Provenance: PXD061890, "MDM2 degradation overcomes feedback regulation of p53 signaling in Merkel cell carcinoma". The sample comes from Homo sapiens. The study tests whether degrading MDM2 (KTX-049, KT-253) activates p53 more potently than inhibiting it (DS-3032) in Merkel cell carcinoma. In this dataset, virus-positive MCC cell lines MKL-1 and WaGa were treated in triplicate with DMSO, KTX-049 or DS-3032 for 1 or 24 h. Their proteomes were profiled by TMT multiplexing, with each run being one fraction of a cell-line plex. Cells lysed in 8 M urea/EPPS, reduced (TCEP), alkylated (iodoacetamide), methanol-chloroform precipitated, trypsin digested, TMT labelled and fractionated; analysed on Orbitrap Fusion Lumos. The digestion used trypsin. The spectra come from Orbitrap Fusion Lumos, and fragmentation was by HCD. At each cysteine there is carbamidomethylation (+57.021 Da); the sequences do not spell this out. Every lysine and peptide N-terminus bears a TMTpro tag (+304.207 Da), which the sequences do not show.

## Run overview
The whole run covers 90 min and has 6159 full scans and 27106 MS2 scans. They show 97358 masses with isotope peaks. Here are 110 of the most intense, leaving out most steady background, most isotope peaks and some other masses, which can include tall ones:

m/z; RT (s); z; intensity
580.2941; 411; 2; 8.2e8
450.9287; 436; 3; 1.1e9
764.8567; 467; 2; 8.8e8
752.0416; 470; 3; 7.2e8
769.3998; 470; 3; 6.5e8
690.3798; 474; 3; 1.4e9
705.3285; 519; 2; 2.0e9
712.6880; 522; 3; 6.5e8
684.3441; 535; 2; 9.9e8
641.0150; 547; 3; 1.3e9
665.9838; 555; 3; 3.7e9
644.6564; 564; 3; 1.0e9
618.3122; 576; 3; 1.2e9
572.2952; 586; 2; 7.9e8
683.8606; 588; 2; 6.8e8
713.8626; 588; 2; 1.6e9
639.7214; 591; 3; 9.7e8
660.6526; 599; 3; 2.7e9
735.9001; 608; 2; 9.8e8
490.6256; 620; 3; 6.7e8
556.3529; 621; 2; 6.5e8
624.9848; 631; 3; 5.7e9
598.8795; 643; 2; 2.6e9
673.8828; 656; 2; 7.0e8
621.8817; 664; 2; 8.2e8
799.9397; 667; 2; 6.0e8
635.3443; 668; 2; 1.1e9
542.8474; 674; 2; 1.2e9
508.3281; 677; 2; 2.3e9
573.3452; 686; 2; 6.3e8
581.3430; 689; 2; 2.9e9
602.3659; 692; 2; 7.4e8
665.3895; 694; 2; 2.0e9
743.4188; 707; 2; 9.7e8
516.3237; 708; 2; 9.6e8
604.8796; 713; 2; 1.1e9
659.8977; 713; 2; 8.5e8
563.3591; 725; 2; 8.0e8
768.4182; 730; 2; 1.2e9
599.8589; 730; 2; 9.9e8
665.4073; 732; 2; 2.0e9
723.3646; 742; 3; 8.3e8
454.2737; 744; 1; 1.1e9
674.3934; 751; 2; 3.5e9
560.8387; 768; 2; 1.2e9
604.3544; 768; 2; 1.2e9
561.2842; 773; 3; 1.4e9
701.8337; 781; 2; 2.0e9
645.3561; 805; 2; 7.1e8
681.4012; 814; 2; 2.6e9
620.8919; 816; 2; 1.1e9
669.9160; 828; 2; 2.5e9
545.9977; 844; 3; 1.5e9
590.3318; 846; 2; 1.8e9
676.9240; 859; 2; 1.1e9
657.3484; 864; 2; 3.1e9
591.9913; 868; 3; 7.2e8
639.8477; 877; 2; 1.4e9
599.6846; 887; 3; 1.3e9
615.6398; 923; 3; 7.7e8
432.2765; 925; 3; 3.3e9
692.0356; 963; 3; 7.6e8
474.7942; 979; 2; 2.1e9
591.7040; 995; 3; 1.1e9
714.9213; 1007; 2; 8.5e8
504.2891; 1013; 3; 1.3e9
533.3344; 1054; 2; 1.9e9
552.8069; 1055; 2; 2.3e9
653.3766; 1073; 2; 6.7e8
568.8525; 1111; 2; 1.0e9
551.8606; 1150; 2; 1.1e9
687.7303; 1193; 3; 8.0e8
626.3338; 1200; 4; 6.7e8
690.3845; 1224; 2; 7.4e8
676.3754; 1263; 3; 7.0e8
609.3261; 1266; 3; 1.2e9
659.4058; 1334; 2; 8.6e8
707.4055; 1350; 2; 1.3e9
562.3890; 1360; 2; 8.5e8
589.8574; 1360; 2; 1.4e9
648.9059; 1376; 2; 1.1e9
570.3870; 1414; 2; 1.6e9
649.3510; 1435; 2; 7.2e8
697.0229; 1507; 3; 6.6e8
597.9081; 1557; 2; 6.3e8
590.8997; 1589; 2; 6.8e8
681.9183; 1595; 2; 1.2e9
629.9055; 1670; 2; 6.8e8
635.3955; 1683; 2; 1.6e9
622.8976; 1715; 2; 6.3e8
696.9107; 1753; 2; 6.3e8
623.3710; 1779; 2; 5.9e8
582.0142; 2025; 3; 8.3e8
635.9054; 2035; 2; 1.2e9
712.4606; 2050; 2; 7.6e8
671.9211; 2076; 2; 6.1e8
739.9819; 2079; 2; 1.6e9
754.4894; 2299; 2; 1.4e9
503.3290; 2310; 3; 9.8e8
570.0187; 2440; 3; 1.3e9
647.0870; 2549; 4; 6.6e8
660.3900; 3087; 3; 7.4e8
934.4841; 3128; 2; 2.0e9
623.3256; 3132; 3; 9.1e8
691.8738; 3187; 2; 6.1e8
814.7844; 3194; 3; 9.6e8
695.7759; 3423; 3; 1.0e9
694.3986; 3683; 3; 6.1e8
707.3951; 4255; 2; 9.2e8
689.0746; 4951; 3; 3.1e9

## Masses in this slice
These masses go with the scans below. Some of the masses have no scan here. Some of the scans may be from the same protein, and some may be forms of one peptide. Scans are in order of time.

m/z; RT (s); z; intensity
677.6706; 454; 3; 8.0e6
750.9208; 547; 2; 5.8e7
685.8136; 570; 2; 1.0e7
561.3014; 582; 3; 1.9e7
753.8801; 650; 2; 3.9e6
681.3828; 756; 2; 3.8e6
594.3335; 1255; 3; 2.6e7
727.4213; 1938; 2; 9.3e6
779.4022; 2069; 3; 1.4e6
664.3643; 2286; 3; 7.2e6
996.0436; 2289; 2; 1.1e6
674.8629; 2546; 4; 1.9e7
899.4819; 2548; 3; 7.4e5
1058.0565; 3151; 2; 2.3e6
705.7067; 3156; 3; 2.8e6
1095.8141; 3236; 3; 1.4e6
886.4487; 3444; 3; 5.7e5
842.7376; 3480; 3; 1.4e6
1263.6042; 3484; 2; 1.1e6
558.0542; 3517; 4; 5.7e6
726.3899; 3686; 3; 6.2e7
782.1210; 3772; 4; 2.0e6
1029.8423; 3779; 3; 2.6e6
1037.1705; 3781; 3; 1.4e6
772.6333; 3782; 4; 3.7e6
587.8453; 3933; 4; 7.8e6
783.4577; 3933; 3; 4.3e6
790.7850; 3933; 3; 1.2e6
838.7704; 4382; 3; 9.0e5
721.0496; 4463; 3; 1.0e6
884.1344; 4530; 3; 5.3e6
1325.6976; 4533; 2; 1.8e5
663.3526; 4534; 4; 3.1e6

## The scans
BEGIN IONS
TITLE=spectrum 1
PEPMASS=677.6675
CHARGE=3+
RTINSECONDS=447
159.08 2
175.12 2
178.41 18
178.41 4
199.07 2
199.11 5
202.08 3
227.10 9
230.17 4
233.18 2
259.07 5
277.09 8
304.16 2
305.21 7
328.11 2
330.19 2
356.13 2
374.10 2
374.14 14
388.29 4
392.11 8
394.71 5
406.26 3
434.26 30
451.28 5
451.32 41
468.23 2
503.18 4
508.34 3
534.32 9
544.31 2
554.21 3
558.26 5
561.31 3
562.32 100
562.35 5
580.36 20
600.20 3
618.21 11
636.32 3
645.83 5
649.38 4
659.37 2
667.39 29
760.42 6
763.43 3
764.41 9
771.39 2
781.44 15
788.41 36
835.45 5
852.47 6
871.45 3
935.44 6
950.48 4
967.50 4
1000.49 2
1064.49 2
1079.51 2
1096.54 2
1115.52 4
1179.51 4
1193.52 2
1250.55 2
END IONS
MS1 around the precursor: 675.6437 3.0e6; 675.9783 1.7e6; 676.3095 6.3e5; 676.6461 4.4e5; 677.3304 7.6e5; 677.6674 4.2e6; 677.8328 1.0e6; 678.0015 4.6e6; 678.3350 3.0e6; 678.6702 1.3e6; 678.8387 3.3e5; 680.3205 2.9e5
Peak identities:
y1: 451.32
y2: 580.36
y3: 667.39
y4: 781.44
y5: 852.47
y6: 967.50
y7: 1096.54
b1: 434.26
b2: 562.32
b3: 659.37
b4: 788.41
b5: 935.44
b6: 1064.49
b7: 1179.51
b8: 1250.55
y2-H2O: 562.35
y3-H2O: 649.38
y4-H2O: 763.43
y4-NH3: 764.41
y5-NH3: 835.45
y6-NH3: 950.48
y7-NH3: 1079.51
b2-H2O: 544.31
b4-NH3: 771.39
b5-CH4SO: 871.45
b6-CH4SO: 1000.49
b7-CH4SO: 1115.52
a1: 406.26
a2: 534.32
a4: 760.42
internal-PE-CO: 199.11
internal-NS: 202.08
internal-PE: 227.10
internal-EM(ox)-H2O: 259.07
internal-EM(ox): 277.09
internal-PEM(ox)-H2O: 356.13
internal-M(ox)ED-H2O: 374.10
internal-PEM(ox): 374.14
internal-M(ox)ED: 392.11
internal-PEM(ox)E: 503.18
internal-PEM(ox)ED: 618.21
cleaved tag: 305.21
Best candidate: EQPEM(ox)EDANSEK
Reliability: 99%

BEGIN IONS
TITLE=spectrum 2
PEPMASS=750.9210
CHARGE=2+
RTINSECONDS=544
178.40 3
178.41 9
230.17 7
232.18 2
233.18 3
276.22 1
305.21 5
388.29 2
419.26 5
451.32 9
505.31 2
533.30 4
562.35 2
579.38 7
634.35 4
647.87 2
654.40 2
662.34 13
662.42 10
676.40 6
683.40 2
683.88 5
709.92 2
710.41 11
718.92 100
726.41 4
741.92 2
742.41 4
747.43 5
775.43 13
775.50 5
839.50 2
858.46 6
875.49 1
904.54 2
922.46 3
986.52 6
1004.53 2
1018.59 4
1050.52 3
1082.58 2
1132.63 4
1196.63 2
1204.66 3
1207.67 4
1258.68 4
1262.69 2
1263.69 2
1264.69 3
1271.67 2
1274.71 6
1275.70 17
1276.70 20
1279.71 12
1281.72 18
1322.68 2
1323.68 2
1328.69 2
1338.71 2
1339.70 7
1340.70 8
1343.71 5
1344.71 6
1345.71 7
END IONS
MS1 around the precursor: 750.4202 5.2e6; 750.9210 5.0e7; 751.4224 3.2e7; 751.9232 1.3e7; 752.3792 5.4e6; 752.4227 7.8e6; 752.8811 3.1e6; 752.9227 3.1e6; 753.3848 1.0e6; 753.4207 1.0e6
Peak identities:
y1: 451.32
y2: 579.38
y3: 726.41
y4: 839.50
y6: 1082.58
b1: 419.26
b2: 533.30
b3: 662.34
b4: 775.43
b5: 922.46
b6: 1050.52
y2-NH3: 562.35
y3-CH4SO: 662.42
y4-CH4SO: 775.50
y5-CH4SO: 904.54
y6-CH4SO: 1018.59
b5-CH4SO: 858.46
b6-CH4SO: 986.52
a2: 505.31
a3: 634.35
a4: 747.43
precursor-CH4SO^2+: 718.92
precursor-H2O^2+: 741.92
precursor-NH3^2+: 742.41
cleaved tag: 305.21
Best candidate: NNELM(ox)QK
Reliability: 99%

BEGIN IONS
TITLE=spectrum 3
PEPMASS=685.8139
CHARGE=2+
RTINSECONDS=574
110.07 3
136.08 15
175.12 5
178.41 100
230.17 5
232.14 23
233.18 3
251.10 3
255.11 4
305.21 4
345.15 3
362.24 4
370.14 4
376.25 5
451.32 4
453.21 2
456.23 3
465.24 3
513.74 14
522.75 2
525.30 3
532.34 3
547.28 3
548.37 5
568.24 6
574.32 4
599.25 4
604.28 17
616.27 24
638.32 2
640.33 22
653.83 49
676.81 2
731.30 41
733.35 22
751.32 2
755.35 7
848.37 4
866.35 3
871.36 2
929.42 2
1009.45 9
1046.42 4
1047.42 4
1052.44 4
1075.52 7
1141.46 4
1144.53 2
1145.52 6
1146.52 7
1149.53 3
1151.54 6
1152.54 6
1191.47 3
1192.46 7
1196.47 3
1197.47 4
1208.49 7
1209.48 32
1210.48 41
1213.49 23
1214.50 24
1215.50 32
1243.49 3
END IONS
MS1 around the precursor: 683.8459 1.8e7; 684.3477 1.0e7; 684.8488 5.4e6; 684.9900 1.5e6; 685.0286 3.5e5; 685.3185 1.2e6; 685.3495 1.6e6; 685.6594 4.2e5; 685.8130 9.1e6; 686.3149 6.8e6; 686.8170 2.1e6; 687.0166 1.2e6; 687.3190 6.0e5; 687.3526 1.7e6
Peak identities:
y2: 345.15
y4: 616.27
y5: 731.30
b1: 362.24
b2: 525.30
b3: 640.33
b4: 755.35
b5^2+: 456.23
b6^2+: 513.74
y4-NH3: 599.25
b6-NH3: 1009.45
precursor-H2O^2+: 676.81
imm(Y): 136.08
cleaved tag: 305.21
Best candidate: GYDDRDYY
Reliability: 99%

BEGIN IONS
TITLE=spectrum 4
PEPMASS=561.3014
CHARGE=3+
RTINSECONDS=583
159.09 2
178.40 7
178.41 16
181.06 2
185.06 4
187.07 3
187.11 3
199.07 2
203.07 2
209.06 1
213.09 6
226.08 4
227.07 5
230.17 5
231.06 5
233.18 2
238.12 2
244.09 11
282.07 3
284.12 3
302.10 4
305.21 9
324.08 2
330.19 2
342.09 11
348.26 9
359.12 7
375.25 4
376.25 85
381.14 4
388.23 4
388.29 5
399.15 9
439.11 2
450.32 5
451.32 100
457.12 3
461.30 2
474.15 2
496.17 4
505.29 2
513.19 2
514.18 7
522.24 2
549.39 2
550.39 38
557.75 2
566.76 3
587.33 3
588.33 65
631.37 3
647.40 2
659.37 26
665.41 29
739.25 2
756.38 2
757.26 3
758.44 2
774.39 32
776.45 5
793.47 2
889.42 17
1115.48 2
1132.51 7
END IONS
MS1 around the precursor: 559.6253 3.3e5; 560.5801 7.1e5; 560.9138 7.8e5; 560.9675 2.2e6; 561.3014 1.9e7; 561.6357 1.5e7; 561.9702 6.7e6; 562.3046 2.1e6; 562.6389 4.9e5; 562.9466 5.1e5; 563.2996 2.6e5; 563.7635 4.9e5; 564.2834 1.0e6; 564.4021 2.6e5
Peak identities:
y1: 451.32
y2: 550.39
y3: 665.41
y4: 793.47
b1: 376.25
b3: 588.33
b4: 659.37
b5: 774.39
b6: 889.42
b8: 1132.51
y3-H2O: 647.40
y4-NH3: 776.45
y4-H2O^2+: 388.23
b5-H2O: 756.38
b8-NH3: 1115.48
a1: 348.26
a4: 631.37
internal-DA: 187.07
internal-DD-CO: 203.07
internal-PD: 213.09
internal-DD: 231.06
internal-DQ: 244.09
internal-PDA: 284.12
internal-DAD: 302.10
internal-DDQ: 359.12
internal-PDAD: 399.15
internal-DDQD: 474.15
internal-PDADD: 514.18
cleaved tag: 305.21
Best candidate: APDADDQDVK
Reliability: 99%

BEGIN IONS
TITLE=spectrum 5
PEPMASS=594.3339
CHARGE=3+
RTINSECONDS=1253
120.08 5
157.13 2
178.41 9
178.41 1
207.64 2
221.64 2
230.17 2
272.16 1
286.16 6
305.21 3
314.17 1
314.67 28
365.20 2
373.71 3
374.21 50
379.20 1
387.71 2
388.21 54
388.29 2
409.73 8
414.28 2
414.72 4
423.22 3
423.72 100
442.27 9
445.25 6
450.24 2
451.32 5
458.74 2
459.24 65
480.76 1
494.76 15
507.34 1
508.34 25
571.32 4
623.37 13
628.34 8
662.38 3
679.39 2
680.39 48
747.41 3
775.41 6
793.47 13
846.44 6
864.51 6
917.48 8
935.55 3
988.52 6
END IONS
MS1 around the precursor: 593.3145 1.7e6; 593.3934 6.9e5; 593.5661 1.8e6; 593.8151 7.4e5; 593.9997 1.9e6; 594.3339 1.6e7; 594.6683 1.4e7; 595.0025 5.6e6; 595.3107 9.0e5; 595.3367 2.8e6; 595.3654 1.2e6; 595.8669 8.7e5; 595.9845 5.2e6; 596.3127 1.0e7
Peak identities:
y1: 451.32
y2: 508.34
y3: 623.37
y4: 680.39
y5: 793.47
y6: 864.51
y7: 935.55
b1: 442.27
b1^2+: 221.64
b2: 571.32
b2^2+: 286.16
b3: 628.34
b3^2+: 314.67
b4: 775.41
b4^2+: 388.21
b5: 846.44
b5^2+: 423.72
b6: 917.48
b6^2+: 459.24
b7: 988.52
b7^2+: 494.76
y4-H2O: 662.38
b4-H2O^2+: 379.20
b5-H2O^2+: 414.72
b6-H2O^2+: 450.24
a1: 414.28
a4: 747.41
imm(F): 120.08
cleaved tag: 305.21
Best candidate: HEGFAAALGDGK
Reliability: 99%

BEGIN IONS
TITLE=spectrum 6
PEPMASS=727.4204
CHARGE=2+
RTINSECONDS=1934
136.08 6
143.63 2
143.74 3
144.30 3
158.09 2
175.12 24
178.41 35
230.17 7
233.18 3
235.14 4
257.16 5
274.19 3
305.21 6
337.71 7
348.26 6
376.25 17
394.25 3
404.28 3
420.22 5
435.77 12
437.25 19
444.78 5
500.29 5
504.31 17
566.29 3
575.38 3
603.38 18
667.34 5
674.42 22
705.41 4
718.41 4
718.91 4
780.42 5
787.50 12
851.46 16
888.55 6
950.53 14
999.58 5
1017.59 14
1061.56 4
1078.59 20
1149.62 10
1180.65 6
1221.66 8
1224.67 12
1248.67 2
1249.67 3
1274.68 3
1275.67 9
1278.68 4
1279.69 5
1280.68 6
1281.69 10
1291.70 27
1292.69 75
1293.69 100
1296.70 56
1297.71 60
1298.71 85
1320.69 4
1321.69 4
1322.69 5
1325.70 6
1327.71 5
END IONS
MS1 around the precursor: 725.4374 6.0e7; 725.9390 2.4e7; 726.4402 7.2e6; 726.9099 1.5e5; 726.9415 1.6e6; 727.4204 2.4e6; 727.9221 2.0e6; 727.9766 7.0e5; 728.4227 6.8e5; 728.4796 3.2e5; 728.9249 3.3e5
Peak identities:
y1: 175.12
y2: 274.19
y3: 437.25
y4: 566.29
y5: 667.34
y6: 780.42
y7: 851.46
y8: 950.53
y9: 1078.59
b1: 376.25
b2: 504.31
b3: 603.38
b4: 674.42
b5: 787.50
b6: 888.55
b7: 1017.59
b8: 1180.65
y1-NH3: 158.09
y2-NH3: 257.16
y3-NH3: 420.22
y9-NH3: 1061.56
b7-H2O: 999.58
a1: 348.26
a3: 575.38
precursor-H2O^2+: 718.41
precursor-NH3^2+: 718.91
imm(Y): 136.08
cleaved tag: 305.21
Best candidate: AQVALTEYVR
Reliability: 99%

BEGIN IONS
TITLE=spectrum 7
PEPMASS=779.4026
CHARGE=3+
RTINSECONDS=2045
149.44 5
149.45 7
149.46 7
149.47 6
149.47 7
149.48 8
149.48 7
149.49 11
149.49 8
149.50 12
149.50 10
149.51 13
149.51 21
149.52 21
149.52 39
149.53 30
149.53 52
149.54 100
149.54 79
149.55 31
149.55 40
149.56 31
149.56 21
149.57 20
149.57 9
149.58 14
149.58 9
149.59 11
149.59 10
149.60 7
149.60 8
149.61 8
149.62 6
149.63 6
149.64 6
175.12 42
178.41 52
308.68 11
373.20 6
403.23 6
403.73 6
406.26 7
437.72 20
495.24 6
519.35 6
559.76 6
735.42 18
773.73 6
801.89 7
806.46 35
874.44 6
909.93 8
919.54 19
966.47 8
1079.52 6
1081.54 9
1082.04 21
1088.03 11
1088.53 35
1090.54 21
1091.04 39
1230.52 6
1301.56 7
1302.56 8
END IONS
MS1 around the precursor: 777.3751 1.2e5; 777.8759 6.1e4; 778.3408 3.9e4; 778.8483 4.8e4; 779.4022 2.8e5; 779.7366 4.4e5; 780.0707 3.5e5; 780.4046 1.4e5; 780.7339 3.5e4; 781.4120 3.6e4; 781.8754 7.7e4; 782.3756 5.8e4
Peak identities:
y1: 175.12
y3: 403.23
y5^2+: 308.68
y6^2+: 373.20
y7: 874.44
y7^2+: 437.72
y8^2+: 495.24
y9^2+: 559.76
b1: 406.26
b2: 519.35
b4: 735.42
b5: 806.46
b6: 919.54
b17^2+: 1081.54
y10-NH3: 1230.52
y11-NH3: 1301.56
precursor-NH3^3+: 773.73
b17^2+ isotope: 1082.04
y11-NH3 isotope: 1302.56
Best candidate: TISEAIVAEEDEEGRLDR
Reliability: 99%

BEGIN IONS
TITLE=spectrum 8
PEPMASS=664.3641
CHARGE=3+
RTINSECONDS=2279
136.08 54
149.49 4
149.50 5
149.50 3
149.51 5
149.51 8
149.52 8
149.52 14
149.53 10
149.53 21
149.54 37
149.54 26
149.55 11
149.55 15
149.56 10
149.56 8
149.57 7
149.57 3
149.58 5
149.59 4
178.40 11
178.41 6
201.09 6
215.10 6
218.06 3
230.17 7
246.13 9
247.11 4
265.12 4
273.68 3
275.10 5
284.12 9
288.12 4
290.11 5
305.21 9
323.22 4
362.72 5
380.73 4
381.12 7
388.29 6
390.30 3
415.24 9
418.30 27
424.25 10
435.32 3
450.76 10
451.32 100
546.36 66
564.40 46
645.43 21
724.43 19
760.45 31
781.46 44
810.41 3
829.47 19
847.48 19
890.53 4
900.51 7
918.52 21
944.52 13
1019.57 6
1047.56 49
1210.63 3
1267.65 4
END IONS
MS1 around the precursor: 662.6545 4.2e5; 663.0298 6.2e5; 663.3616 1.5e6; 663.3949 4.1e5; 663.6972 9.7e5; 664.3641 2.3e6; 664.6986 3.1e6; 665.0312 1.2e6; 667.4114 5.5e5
Peak identities:
y1: 451.32
y2: 564.40
y3: 724.43
y3^2+: 362.72
y4: 781.46
y5: 944.52
b1: 418.30
b2: 546.36
b3: 645.43
b4: 760.45
b5: 847.48
b6: 918.52
b7: 1047.56
b8: 1210.63
b9: 1267.65
b5-H2O: 829.47
b6-H2O: 900.51
a1: 390.30
a6: 890.53
a7: 1019.57
internal-AE: 201.09
internal-VD: 215.10
internal-GC: 218.06
internal-SAE: 288.12
internal-YGC: 381.12
imm(Y): 136.08
cleaved tag: 305.21
Best candidate: LQVDSAEYGCLK
Reliability: 99%

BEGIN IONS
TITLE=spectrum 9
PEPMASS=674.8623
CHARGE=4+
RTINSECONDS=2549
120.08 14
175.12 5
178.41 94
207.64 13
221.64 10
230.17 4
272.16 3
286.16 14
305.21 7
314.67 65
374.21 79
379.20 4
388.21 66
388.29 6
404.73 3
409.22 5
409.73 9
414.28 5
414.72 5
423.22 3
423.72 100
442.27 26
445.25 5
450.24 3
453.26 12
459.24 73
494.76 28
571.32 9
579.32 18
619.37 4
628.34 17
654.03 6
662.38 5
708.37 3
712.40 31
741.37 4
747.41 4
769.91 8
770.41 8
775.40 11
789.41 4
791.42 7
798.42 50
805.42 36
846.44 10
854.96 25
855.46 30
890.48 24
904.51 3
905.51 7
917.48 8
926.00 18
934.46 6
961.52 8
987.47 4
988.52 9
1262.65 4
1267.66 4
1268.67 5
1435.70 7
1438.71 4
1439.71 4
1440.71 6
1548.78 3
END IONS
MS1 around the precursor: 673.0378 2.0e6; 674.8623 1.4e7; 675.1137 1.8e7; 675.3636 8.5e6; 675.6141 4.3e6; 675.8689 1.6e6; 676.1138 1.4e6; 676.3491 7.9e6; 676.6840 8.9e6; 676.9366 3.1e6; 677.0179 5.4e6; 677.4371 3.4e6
Relative to scan 5, this peptide measures about 915.44 Da heavier. Shared peaks include scan 5's b4, b4^2+, b5, b5^2+, b6, b6^2+, b7 and b7^2+.
Peak identities:
y1: 175.12
y3: 409.22
y5: 579.32
y6: 708.37
y7: 805.42
y8: 934.46
y10^2+: 712.40
y11^2+: 769.91
y12^2+: 798.42
y13^2+: 854.96
y14^2+: 890.48
y15^2+: 926.00
y16^2+: 961.52
b1: 442.27
b1^2+: 221.64
b2: 571.32
b2^2+: 286.16
b3: 628.34
b3^2+: 314.67
b4: 775.40
b4^2+: 388.21
b5: 846.44
b5^2+: 423.72
b6: 917.48
b6^2+: 459.24
b7: 988.52
b7^2+: 494.76
y12-H2O^2+: 789.41
b4-H2O^2+: 379.20
b5-H2O^2+: 414.72
b6-H2O^2+: 450.24
a1: 414.28
a4: 747.41
internal-GKE: 619.37
internal-GDGK: 662.38
imm(F): 120.08
cleaved tag: 305.21
y11^2+ isotope: 770.41
y13^2+ isotope: 855.46
Best candidate: HEGFAAALGDGKEPEGIFSR
Reliability: 99%

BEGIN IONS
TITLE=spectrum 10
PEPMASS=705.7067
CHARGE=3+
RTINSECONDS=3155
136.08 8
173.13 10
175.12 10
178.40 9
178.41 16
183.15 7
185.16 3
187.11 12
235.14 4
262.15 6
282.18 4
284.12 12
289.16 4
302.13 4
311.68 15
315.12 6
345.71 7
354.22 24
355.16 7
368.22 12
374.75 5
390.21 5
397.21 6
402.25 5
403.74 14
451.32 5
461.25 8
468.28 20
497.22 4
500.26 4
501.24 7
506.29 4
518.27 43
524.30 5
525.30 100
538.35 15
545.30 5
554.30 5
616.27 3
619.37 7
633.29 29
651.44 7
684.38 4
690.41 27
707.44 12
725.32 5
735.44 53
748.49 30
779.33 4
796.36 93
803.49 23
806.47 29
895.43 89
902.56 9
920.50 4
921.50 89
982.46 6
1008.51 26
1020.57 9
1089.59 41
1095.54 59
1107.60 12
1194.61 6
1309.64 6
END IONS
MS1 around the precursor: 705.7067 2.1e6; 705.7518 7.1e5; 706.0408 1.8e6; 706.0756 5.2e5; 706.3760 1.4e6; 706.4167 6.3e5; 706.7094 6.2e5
Peak identities:
y1: 175.12
y2: 262.15
y3: 390.21
y4: 518.27
y5: 633.29
y6: 796.36
y7: 895.43
y8: 1008.51
y9: 1095.54
y10: 1194.61
y11: 1309.64
b1: 468.28
b2: 525.30
b4: 735.44
b5: 806.47
b6: 921.50
b7: 1020.57
b8: 1107.60
y4-H2O: 500.26
y4-NH3: 501.24
y5-NH3: 616.27
y6-NH3: 779.33
b8-H2O: 1089.59
a4: 707.44
internal-VS: 187.11
internal-PIA: 282.18
internal-DVS-H2O: 284.12
internal-DVS: 302.13
internal-PIAD: 397.21
imm(Y): 136.08
Best candidate: YGPIADVSIVYDQQSR
Reliability: 99%
Probably co-isolated: NSIALVSTNYPLSK, 3+, precursor 705.75. Ions: y1 451.32, b2 506.29, y2 538.35, b3 619.37, y3 651.44, b4 690.41, y4 748.49, b5 803.49, b6 902.56

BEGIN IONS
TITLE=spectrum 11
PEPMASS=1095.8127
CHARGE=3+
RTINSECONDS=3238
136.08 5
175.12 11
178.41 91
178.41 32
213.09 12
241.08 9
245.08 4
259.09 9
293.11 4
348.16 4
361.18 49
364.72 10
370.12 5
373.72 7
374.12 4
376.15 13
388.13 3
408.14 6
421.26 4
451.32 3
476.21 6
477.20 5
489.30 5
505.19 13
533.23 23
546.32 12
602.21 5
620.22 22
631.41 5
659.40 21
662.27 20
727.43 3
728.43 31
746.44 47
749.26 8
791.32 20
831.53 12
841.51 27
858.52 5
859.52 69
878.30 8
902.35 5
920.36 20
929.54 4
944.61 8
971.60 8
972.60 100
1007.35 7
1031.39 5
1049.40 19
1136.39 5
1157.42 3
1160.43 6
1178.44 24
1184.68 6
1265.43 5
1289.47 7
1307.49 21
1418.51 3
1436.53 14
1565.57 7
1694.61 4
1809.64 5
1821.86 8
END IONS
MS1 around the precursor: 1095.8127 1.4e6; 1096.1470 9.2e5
Peak identities:
y1: 175.12
y3: 361.18
y4: 476.21
y5: 533.23
y6: 662.27
y7: 791.32
y8: 920.36
y9: 1049.40
y10: 1178.44
y11: 1307.49
y12: 1436.53
y13: 1565.57
y14: 1694.61
y15: 1809.64
y19^2+: 1157.42
b2: 489.30
b3: 546.32
b4: 659.40
b5: 746.44
b6: 859.52
b7: 972.60
b9: 1184.68
y8-H2O: 902.35
y9-H2O: 1031.39
y10-H2O: 1160.43
y11-H2O: 1289.47
y12-H2O: 1418.51
b5-H2O: 728.43
b6-H2O: 841.51
a4: 631.41
a6: 831.53
a7: 944.61
internal-PD: 213.09
internal-EE-H2O: 241.08
internal-ED: 245.08
internal-EE: 259.09
internal-YE: 293.11
internal-EEE-H2O: 370.12
internal-EDE: 374.12
internal-PDY: 376.15
internal-EEE: 388.13
internal-DYE: 408.14
internal-PDYE: 505.19
internal-PDYED: 620.22
internal-PDYEDE: 749.26
imm(Y): 136.08
Best candidate: PSGLSLLPDYEDEEEEEEEEEGDGER
Reliability: 98%

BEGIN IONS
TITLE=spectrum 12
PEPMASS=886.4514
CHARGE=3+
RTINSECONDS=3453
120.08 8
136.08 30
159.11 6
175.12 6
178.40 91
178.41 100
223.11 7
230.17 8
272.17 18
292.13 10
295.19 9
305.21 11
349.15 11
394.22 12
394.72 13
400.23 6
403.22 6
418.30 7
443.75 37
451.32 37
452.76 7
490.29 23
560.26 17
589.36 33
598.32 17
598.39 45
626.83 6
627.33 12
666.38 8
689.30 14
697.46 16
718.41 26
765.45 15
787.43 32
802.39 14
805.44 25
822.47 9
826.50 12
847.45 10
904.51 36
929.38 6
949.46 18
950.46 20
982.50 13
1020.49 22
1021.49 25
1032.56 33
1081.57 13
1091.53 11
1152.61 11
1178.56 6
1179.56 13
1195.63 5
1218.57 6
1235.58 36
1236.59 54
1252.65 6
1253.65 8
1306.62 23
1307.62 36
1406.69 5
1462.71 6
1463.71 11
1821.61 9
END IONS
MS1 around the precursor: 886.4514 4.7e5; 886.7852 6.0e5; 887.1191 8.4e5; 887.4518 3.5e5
Peak identities:
y1: 175.12
y2: 272.17
y3: 400.23
y4: 560.26
y5: 689.30
y6: 802.39
y7: 949.46
y8: 1020.49
y9: 1091.53
y10: 1178.56
y11: 1235.58
y12: 1306.62
y14: 1462.71
b2: 490.29
b3: 589.36
b4: 718.41
b5: 805.44
b6: 904.51
b7: 1032.56
b8: 1195.63
b9: 1252.65
y11-NH3: 1218.57
b5-H2O: 787.43
internal-QYG: 349.15
imm(F): 120.08
imm(Y): 136.08
cleaved tag: 305.21
y7 isotope: 950.46
y8 isotope: 1021.49
y11 isotope: 1236.59
b9 isotope: 1253.65
y12 isotope: 1307.62
Best candidate: NAVESVQYGVAGSAAFLECQPR
Reliability: 99%

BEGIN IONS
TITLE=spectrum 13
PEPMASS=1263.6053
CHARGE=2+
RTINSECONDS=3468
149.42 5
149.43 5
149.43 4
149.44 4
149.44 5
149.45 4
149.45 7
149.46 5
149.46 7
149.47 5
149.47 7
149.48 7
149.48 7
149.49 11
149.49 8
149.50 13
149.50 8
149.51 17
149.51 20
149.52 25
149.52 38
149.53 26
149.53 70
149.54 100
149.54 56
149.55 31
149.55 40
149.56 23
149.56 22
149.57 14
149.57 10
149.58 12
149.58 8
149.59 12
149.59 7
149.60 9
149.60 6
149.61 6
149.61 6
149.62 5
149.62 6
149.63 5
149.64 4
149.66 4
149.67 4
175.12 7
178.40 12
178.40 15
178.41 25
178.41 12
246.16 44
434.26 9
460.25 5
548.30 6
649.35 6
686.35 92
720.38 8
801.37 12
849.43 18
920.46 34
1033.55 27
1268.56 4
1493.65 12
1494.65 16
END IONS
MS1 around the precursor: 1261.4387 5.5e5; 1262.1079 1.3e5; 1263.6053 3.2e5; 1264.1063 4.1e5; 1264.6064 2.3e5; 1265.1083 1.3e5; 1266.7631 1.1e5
Peak identities:
y1: 175.12
y2: 246.16
y4: 460.25
y6: 686.35
y7: 801.37
y13: 1493.65
b1: 434.26
b2: 548.30
b3: 649.35
b4: 720.38
b5: 849.43
b6: 920.46
b7: 1033.55
y13 isotope: 1494.65
Best candidate: ENTAEALPEGFFDDPEVDAR
Reliability: 99%

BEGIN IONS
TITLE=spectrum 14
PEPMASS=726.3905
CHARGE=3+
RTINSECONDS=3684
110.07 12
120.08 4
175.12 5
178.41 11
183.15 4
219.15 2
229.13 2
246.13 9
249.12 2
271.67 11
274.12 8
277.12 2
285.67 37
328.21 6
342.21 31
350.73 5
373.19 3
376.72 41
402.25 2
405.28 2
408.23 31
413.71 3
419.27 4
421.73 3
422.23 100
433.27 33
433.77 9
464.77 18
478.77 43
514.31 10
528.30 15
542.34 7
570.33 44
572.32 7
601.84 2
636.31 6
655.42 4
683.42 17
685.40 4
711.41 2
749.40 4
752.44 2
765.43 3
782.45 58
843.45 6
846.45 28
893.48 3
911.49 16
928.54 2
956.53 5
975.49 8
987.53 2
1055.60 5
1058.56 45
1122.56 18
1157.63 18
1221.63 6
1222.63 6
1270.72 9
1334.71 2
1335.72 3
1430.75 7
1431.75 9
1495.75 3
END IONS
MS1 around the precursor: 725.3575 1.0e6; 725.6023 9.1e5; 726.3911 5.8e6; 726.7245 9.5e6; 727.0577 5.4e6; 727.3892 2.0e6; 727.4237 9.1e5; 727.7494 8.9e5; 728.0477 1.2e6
Peak identities:
y1: 175.12
y3: 402.25
y5: 636.31
y6: 749.40
y7: 846.45
y8: 975.49
y9: 1122.56
y10: 1221.63
y11: 1334.71
b1: 433.27
b2: 570.33
b2^2+: 285.67
b3: 683.42
b3^2+: 342.21
b4: 843.45
b4^2+: 422.23
b5: 956.53
b5^2+: 478.77
b6: 1055.60
b6^2+: 528.30
b7^2+: 601.84
y5-CH4SO: 572.32
y6-CH4SO: 685.40
y7-CH4SO: 782.45
y8-CH4SO: 911.49
y9-CH4SO: 1058.56
y10-CH4SO: 1157.63
y11-CH4SO: 1270.72
y12-CH4SO: 1430.75
b4-NH3^2+: 413.71
a1: 405.28
a2: 542.34
a3: 655.42
a5: 928.54
internal-LC-CO: 246.13
internal-FE-CO: 249.12
internal-LC: 274.12
internal-FE: 277.12
internal-CLV: 373.19
imm(H): 110.07
imm(F): 120.08
y10 isotope: 1222.63
y11 isotope: 1335.72
y12-CH4SO isotope: 1431.75
Best candidate: QHLCLVFEPLSM(ox)NLR
Reliability: 99%

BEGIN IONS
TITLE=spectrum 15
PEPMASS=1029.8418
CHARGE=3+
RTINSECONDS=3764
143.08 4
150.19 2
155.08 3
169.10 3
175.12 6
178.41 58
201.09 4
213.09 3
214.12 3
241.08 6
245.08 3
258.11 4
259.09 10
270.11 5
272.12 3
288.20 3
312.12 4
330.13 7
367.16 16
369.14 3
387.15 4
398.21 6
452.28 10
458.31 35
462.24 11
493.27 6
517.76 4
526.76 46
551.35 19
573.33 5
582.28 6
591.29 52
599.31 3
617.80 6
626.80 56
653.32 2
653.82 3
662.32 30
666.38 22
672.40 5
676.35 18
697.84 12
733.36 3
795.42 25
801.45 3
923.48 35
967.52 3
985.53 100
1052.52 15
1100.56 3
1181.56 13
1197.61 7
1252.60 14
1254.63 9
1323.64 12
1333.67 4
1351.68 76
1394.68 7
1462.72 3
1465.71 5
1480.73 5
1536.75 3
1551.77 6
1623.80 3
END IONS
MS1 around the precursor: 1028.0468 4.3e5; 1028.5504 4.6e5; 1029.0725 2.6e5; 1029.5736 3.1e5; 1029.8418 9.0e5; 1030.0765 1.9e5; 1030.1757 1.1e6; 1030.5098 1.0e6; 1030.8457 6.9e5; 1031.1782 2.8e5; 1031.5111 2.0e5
Peak identities:
y1: 175.12
y2: 288.20
y4: 458.31
y5: 573.33
y6: 672.40
y7: 801.45
y9: 985.53
y9^2+: 493.27
y10: 1100.56
y11: 1197.61
y11^2+: 599.31
y12: 1254.63
y13: 1351.68
y13^2+: 676.35
y14: 1480.73
y15: 1551.77
b1: 452.28
b2: 551.35
b3: 666.38
b4: 795.42
b5: 923.48
b6: 1052.52
b7: 1181.56
b8: 1252.60
b9: 1323.64
b10: 1394.68
b11: 1465.71
b12: 1536.75
y9-H2O: 967.52
y13-H2O: 1333.67
y14-H2O: 1462.72
internal-AA: 143.08
internal-PG: 155.08
internal-EA: 201.09
internal-PD: 213.09
internal-AAA: 214.12
internal-EE-H2O: 241.08
internal-DE: 245.08
internal-EQ: 258.11
internal-EE: 259.09
internal-GPD: 270.11
internal-EAA: 272.12
internal-EEA-H2O: 312.12
internal-EEA: 330.13
internal-PGPD: 367.16
internal-EQE-H2O: 369.14
internal-EQE: 387.15
Best candidate: FVDEQEEAAAAAAEPGPDPSEVDGLLR
Reliability: 99%

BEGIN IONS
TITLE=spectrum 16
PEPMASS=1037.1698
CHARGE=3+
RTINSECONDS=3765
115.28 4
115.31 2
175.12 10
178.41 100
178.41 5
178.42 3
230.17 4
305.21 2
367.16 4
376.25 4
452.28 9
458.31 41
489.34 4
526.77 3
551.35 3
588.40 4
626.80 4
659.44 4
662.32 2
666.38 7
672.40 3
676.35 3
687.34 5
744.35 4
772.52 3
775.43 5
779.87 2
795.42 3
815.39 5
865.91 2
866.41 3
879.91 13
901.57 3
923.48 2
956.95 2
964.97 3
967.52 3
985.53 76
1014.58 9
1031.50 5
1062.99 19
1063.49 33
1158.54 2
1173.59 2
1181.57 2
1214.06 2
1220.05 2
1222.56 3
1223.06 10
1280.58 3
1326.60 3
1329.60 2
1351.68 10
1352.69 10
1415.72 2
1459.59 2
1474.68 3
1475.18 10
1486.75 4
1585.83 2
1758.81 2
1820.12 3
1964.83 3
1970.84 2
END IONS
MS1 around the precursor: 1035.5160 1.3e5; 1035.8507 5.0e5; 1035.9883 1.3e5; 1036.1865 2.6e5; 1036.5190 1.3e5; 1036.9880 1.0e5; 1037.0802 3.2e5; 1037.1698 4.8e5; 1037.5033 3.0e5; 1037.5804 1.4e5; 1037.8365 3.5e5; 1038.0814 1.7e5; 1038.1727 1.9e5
Peak identities:
y1: 175.12
y4: 458.31
y6: 672.40
y9: 985.53
y13: 1351.68
y13^2+: 676.35
y20^2+: 964.97
y24^2+: 1222.56
y26^2+: 1329.60
b1: 452.28
b2: 551.35
b3: 666.38
b4: 795.42
b5: 923.48
b7: 1181.57
b14: 1758.81
y9-H2O: 967.52
y24-NH3^2+: 1214.06
precursor-NH3^3+: 1031.50
internal-PGPD: 367.16
cleaved tag: 305.21
y24^2+ isotope: 1223.06
y13 isotope: 1352.69
Best candidate: FVDEQEEAAAAAAEPGPDPSEVDGLLR with a sodium ion in place of a proton (+21.982 Da); the site is not settled
Reliability: 40%

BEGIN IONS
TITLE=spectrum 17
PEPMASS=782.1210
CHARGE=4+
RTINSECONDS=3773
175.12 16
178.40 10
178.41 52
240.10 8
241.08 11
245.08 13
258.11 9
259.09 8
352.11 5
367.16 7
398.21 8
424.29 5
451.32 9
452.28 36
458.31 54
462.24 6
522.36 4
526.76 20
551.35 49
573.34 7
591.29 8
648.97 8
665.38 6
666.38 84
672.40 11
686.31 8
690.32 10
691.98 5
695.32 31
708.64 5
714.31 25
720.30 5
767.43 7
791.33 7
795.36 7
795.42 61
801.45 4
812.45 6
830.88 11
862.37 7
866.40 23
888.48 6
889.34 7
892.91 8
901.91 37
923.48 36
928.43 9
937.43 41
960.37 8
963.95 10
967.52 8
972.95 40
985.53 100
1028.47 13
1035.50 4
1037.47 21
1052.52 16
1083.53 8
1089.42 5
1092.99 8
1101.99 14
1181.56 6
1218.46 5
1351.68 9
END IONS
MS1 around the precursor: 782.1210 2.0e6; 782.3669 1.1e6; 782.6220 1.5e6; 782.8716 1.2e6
Relative to scan 15, this peptide measures about 37.95 Da heavier. Shared peaks include that scan's b7, y1, y4, y5, y6, y7, y9 and y13.
Peak identities:
y1: 175.12
y4: 458.31
y5: 573.34
y6: 672.40
y7: 801.45
y8: 888.48
y9: 985.53
y13: 1351.68
y15^2+: 795.36
y16^2+: 830.88
y17^2+: 866.40
y18^2+: 901.91
y19^2+: 937.43
y20^2+: 972.95
y21^2+: 1037.47
y22^2+: 1101.99
b1: 452.28
b2: 551.35
b3: 666.38
b4: 795.42
b5: 923.48
b6: 1052.52
b7: 1181.56
y9-H2O: 967.52
y10-NH3: 1083.53
y18-H2O^2+: 892.91
y19-H2O^2+: 928.43
y20-H2O^2+: 963.95
y21-H2O^2+: 1028.47
y22-H2O^2+: 1092.99
b6-NH3: 1035.50
a1: 424.29
a4: 767.43
internal-EQ-H2O: 240.10
internal-EE-H2O: 241.08
internal-DE: 245.08
internal-EQ: 258.11
internal-EE: 259.09
internal-PGPD: 367.16
Best candidate: FVDEQEEAAAAAAEPGPDPSEVDGLLR, carrying a potassium ion in place of a proton (+37.956 Da) at an undetermined site
Reliability: 90%

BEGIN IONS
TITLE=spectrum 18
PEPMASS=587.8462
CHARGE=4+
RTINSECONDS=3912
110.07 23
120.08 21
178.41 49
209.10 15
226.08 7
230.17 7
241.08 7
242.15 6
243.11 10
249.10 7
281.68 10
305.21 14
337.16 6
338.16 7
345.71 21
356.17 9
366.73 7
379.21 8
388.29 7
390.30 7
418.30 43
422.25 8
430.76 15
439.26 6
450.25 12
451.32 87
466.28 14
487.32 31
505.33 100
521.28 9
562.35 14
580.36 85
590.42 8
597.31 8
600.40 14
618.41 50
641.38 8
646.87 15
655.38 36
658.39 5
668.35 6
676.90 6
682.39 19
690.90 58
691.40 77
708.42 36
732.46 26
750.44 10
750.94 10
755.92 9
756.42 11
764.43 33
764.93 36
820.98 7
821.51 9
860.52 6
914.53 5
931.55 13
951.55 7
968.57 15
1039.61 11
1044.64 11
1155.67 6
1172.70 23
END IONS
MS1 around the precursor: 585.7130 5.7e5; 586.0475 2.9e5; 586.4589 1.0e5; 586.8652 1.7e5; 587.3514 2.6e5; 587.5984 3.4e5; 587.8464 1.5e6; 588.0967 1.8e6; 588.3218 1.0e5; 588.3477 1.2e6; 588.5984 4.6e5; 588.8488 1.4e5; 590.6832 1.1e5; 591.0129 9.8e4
Peak identities:
y1: 451.32
y2: 580.36
y3: 708.42
y4: 821.51
y5: 968.57
y6: 1039.61
b1: 418.30
b2: 505.33
b3: 618.41
b4: 732.46
b5: 860.52
b6: 931.55
b7: 1044.64
b8: 1172.70
b9^2+: 655.38
b10^2+: 690.90
b11^2+: 764.43
b12^2+: 820.98
y2-H2O: 562.35
y2-H2O^2+: 281.68
y3-NH3: 691.40
y3-H2O^2+: 345.71
y5-NH3: 951.55
b2-H2O: 487.32
b3-H2O: 600.40
b6-NH3: 914.53
b8-NH3: 1155.67
b9-NH3^2+: 646.87
b10-NH3^2+: 682.39
b11-NH3^2+: 755.92
a1: 390.30
a3: 590.42
internal-HA: 209.10
internal-LQ: 242.15
internal-NQ: 243.11
internal-QHA: 337.16
internal-HAF: 356.17
internal-LQH: 379.21
internal-ALQH: 450.25
imm(H): 110.07
imm(F): 120.08
cleaved tag: 305.21
b11-NH3^2+ isotope: 756.42
b11^2+ isotope: 764.93
Best candidate: ISINQALQHAFIQEK
Reliability: 99%

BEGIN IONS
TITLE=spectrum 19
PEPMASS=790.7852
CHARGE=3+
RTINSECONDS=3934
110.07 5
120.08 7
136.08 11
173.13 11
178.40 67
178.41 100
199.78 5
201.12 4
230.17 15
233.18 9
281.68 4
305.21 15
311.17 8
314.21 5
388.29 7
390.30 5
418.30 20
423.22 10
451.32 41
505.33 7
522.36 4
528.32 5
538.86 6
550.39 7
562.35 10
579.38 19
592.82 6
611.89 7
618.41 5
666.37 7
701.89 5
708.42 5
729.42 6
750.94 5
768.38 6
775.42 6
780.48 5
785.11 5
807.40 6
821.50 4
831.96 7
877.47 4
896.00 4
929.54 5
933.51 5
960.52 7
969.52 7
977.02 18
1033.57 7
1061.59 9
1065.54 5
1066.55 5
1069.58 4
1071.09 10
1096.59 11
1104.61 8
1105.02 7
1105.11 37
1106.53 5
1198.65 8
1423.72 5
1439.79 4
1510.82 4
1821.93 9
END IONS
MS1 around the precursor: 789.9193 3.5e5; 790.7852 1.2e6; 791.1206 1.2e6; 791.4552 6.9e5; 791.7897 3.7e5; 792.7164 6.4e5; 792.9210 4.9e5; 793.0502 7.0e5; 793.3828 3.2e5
Peak identities: -
Best candidate: unknown

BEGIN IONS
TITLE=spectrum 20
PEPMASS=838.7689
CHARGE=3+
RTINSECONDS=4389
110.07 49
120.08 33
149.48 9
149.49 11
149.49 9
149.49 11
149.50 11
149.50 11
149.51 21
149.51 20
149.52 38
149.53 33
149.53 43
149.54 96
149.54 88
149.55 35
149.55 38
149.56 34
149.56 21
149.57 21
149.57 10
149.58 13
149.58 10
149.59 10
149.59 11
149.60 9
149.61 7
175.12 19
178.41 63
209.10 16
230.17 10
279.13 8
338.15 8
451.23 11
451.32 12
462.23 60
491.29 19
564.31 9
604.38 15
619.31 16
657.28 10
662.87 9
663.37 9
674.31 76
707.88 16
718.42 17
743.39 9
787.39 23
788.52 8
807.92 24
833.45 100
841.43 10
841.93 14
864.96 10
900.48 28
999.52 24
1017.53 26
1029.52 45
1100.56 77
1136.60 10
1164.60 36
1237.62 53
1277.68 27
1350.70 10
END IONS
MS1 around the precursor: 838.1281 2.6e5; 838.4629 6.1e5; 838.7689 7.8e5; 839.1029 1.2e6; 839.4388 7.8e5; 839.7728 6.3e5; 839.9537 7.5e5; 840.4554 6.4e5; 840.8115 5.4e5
Peak identities:
y1: 175.12
y4: 462.23
y6: 674.31
y7: 787.39
y8: 900.48
y9: 1029.52
y10: 1100.56
y11: 1237.62
y11^2+: 619.31
y12: 1350.70
y15^2+: 841.43
b1: 491.29
b2: 604.38
b3: 718.42
b4: 833.45
b6: 1017.53
b7: 1164.60
b8: 1277.68
b9^2+: 707.88
b10^2+: 743.39
b11^2+: 807.92
y6-NH3: 657.28
b6-H2O: 999.52
a7: 1136.60
internal-HA: 209.10
internal-HAE: 338.15
internal-IHAE: 451.23
imm(H): 110.07
imm(F): 120.08
y15^2+ isotope: 841.93
Best candidate: WLNDPSFIHAELIPDSAER
Reliability: 99%

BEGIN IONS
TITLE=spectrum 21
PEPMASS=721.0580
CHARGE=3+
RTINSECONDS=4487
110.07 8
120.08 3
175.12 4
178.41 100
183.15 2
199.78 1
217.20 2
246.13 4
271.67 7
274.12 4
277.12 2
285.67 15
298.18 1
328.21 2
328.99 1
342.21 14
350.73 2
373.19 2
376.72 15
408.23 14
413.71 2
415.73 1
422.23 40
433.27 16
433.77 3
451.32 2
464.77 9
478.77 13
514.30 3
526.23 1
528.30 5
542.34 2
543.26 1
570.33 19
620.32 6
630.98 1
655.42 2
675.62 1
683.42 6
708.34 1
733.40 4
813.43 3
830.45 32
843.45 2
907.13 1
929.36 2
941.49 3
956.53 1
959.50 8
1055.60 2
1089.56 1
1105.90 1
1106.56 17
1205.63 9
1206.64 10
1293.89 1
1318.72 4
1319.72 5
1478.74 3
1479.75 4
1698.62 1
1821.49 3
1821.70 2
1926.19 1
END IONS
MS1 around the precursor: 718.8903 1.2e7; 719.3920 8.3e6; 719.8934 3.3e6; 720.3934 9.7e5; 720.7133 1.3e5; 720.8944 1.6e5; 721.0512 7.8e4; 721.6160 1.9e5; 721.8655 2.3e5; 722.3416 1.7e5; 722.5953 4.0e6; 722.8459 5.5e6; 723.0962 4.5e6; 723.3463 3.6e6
Against scan 14, the neutral mass is about 16.00 Da lighter. The peaks in common include that scan's b3^2+, b4, b4^2+, b5, b5^2+, b6, b6^2+ and y1. Shifted by that mass: that scan's y5 to 620.32, y6 to 733.40, y7 to 830.45, y8 to 959.50, y9 to 1106.56.
Peak identities:
y1: 175.12
y5: 620.32
y6: 733.40
y7: 830.45
y7^2+: 415.73
y8: 959.50
y9: 1106.56
y10: 1205.63
y11: 1318.72
y12: 1478.74
b1: 433.27
b2: 570.33
b2^2+: 285.67
b3: 683.42
b3^2+: 342.21
b4: 843.45
b4^2+: 422.23
b5: 956.53
b5^2+: 478.77
b6: 1055.60
b6^2+: 528.30
y7-NH3: 813.43
y8-H2O: 941.49
b4-NH3^2+: 413.71
a2: 542.34
a3: 655.42
internal-LC-CO: 246.13
internal-LC: 274.12
internal-FE: 277.12
internal-PLS: 298.18
internal-CLV: 373.19
internal-PLSMN: 543.26
imm(H): 110.07
imm(F): 120.08
y10 isotope: 1206.64
y11 isotope: 1319.72
y12 isotope: 1479.75
Best candidate: QHLCLVFEPLSMNLR
Reliability: 99%

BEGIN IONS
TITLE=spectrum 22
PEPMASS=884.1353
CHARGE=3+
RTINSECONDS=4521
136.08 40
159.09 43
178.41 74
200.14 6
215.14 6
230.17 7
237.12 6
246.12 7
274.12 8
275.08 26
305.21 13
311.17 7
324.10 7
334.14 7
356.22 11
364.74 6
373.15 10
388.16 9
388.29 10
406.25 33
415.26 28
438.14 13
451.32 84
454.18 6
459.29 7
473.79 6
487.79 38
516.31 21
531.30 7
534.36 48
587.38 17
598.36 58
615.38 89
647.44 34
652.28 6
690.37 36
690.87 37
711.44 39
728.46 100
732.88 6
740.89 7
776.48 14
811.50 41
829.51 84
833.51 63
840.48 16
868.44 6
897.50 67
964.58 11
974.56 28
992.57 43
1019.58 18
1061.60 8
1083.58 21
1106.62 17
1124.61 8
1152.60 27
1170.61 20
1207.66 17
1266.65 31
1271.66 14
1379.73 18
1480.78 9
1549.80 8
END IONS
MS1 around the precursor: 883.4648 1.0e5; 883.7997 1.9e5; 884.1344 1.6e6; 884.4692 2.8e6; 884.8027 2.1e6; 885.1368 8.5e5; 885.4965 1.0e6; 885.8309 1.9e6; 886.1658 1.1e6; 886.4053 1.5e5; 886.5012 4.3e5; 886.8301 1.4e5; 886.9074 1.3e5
Peak identities:
y1: 451.32
y2: 598.36
y3: 711.44
y3^2+: 356.22
y4: 840.48
y5: 897.50
y6: 1083.58
y7: 1170.61
y8: 1271.66
b2: 459.29
b3: 516.31
b4: 615.38
b5: 728.46
b6: 829.51
b7: 992.57
b8: 1152.60
b9: 1266.65
b10: 1379.73
b11: 1480.78
y2-CH4SO: 534.36
y3-CH4SO: 647.44
y4-CH4SO: 776.48
y5-CH4SO: 833.51
y6-CH4SO: 1019.58
y7-CH4SO: 1106.62
y8-CH4SO: 1207.66
y10-H2O^2+: 740.89
b6-H2O: 811.50
b7-H2O: 974.56
b12-H2O: 1549.80
a4: 587.38
a7: 964.58
a8: 1124.61
internal-LT: 215.14
internal-SW-CO: 246.12
internal-SW: 274.12
internal-CN: 275.08
internal-YC: 324.10
internal-WGE: 373.15
internal-CNL: 388.16
internal-YCN: 438.14
imm(Y): 136.08
imm(W): 159.09
cleaved tag: 305.21
Best candidate: PGGVLTYCNLTSWGELM(ox)K
Reliability: 99%

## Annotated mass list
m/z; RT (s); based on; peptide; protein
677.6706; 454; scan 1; EQPEM(ox)EDANSEK; PRP4K
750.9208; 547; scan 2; NNELM(ox)QK; PRP4K
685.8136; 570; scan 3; GYDDRDYY; TRA2B
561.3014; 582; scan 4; APDADDQDVK; ZNF830
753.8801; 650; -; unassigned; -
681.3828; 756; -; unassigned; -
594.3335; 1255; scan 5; HEGFAAALGDGK; MRPL20
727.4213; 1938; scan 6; AQVALTEYVR; NR2F6
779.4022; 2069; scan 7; TISEAIVAEEDEEGRLDR; ZNF830
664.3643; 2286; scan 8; LQVDSAEYGCLK; NR2F6
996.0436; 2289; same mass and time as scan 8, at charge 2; LQVDSAEYGCLK; NR2F6
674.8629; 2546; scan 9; HEGFAAALGDGKEPEGIFSR; MRPL20
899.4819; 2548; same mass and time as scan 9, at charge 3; HEGFAAALGDGKEPEGIFSR; MRPL20
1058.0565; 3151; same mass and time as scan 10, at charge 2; YGPIADVSIVYDQQSR; TRA2B
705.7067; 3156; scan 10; YGPIADVSIVYDQQSR; TRA2B
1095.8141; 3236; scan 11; PSGLSLLPDYEDEEEEEEEEEGDGER; ZNF830
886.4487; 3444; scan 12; NAVESVQYGVAGSAAFLECQPR; SEMA3F
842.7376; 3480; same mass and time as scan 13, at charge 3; ENTAEALPEGFFDDPEVDAR; ZNF830
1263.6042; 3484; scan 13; ENTAEALPEGFFDDPEVDAR; ZNF830
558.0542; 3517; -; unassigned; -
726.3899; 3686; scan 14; QHLCLVFEPLSM(ox)NLR; PRP4K
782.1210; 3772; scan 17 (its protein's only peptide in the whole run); FVDEQEEAAAAAAEPGPDPSEVDGLLR and a potassium ion in place of a proton (+37.956 Da), position not fixed by the fragments; ARPC5L (rests on one peptide)
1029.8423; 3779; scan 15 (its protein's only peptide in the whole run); FVDEQEEAAAAAAEPGPDPSEVDGLLR; ARPC5L (rests on one peptide)
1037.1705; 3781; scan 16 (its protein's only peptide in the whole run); FVDEQEEAAAAAAEPGPDPSEVDGLLR plus a sodium ion in place of a proton (+21.982 Da), site not determined (only a guess); ARPC5L, if the peptide is right (rests on one peptide)
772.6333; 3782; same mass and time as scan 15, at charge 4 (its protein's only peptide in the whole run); FVDEQEEAAAAAAEPGPDPSEVDGLLR; ARPC5L (rests on one peptide)
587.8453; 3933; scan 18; ISINQALQHAFIQEK; PRP4K
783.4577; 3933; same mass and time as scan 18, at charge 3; ISINQALQHAFIQEK; PRP4K
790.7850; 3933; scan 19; unassigned; -
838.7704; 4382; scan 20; WLNDPSFIHAELIPDSAER; SEMA3F
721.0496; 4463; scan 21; QHLCLVFEPLSMNLR; PRP4K
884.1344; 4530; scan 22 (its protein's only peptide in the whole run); PGGVLTYCNLTSWGELM(ox)K; GAMT (rests on one peptide)
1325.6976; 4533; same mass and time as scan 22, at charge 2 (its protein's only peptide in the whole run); PGGVLTYCNLTSWGELM(ox)K; GAMT (rests on one peptide)
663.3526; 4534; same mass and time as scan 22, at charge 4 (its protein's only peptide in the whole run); PGGVLTYCNLTSWGELM(ox)K; GAMT (rests on one peptide)

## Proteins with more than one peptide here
- Scans 1, 2, 14, 18 and 21: 4 peptides of Serine/threonine-protein kinase PRP4 homolog (PRP4K, Q13523). These scans cover residues 11-22, 721-727, 761-775 and 992-1006 of its 1007 residues.
- Scans 3 and 10: 2 peptides of Transformer-2 protein homolog beta (TRA2B, P62995). These scans cover residues 141-156 and 229-236 of its 288 residues.
- Scans 4, 7, 11 and 13: 4 peptides of Zinc finger protein 830 (ZNF830, Q96NB3). These scans cover residues 105-114, 150-175, 240-259 and 286-303 of its 372 residues.
- Scans 5 and 9: 2 peptides of Large ribosomal subunit protein bL20m (MRPL20, Q9BYC9). These scans cover residues 125-144 of its 149 residues.
- Scans 6 and 8: 2 peptides of Nuclear receptor subfamily 2 group F member 6 (NR2F6, P10588). These scans cover residues 295-306 and 331-340 of its 404 residues.
- Scans 12 and 20: 2 peptides of Semaphorin-3F (SEMA3F, Q13275). These scans cover residues 252-270 and 608-629 of its 785 residues.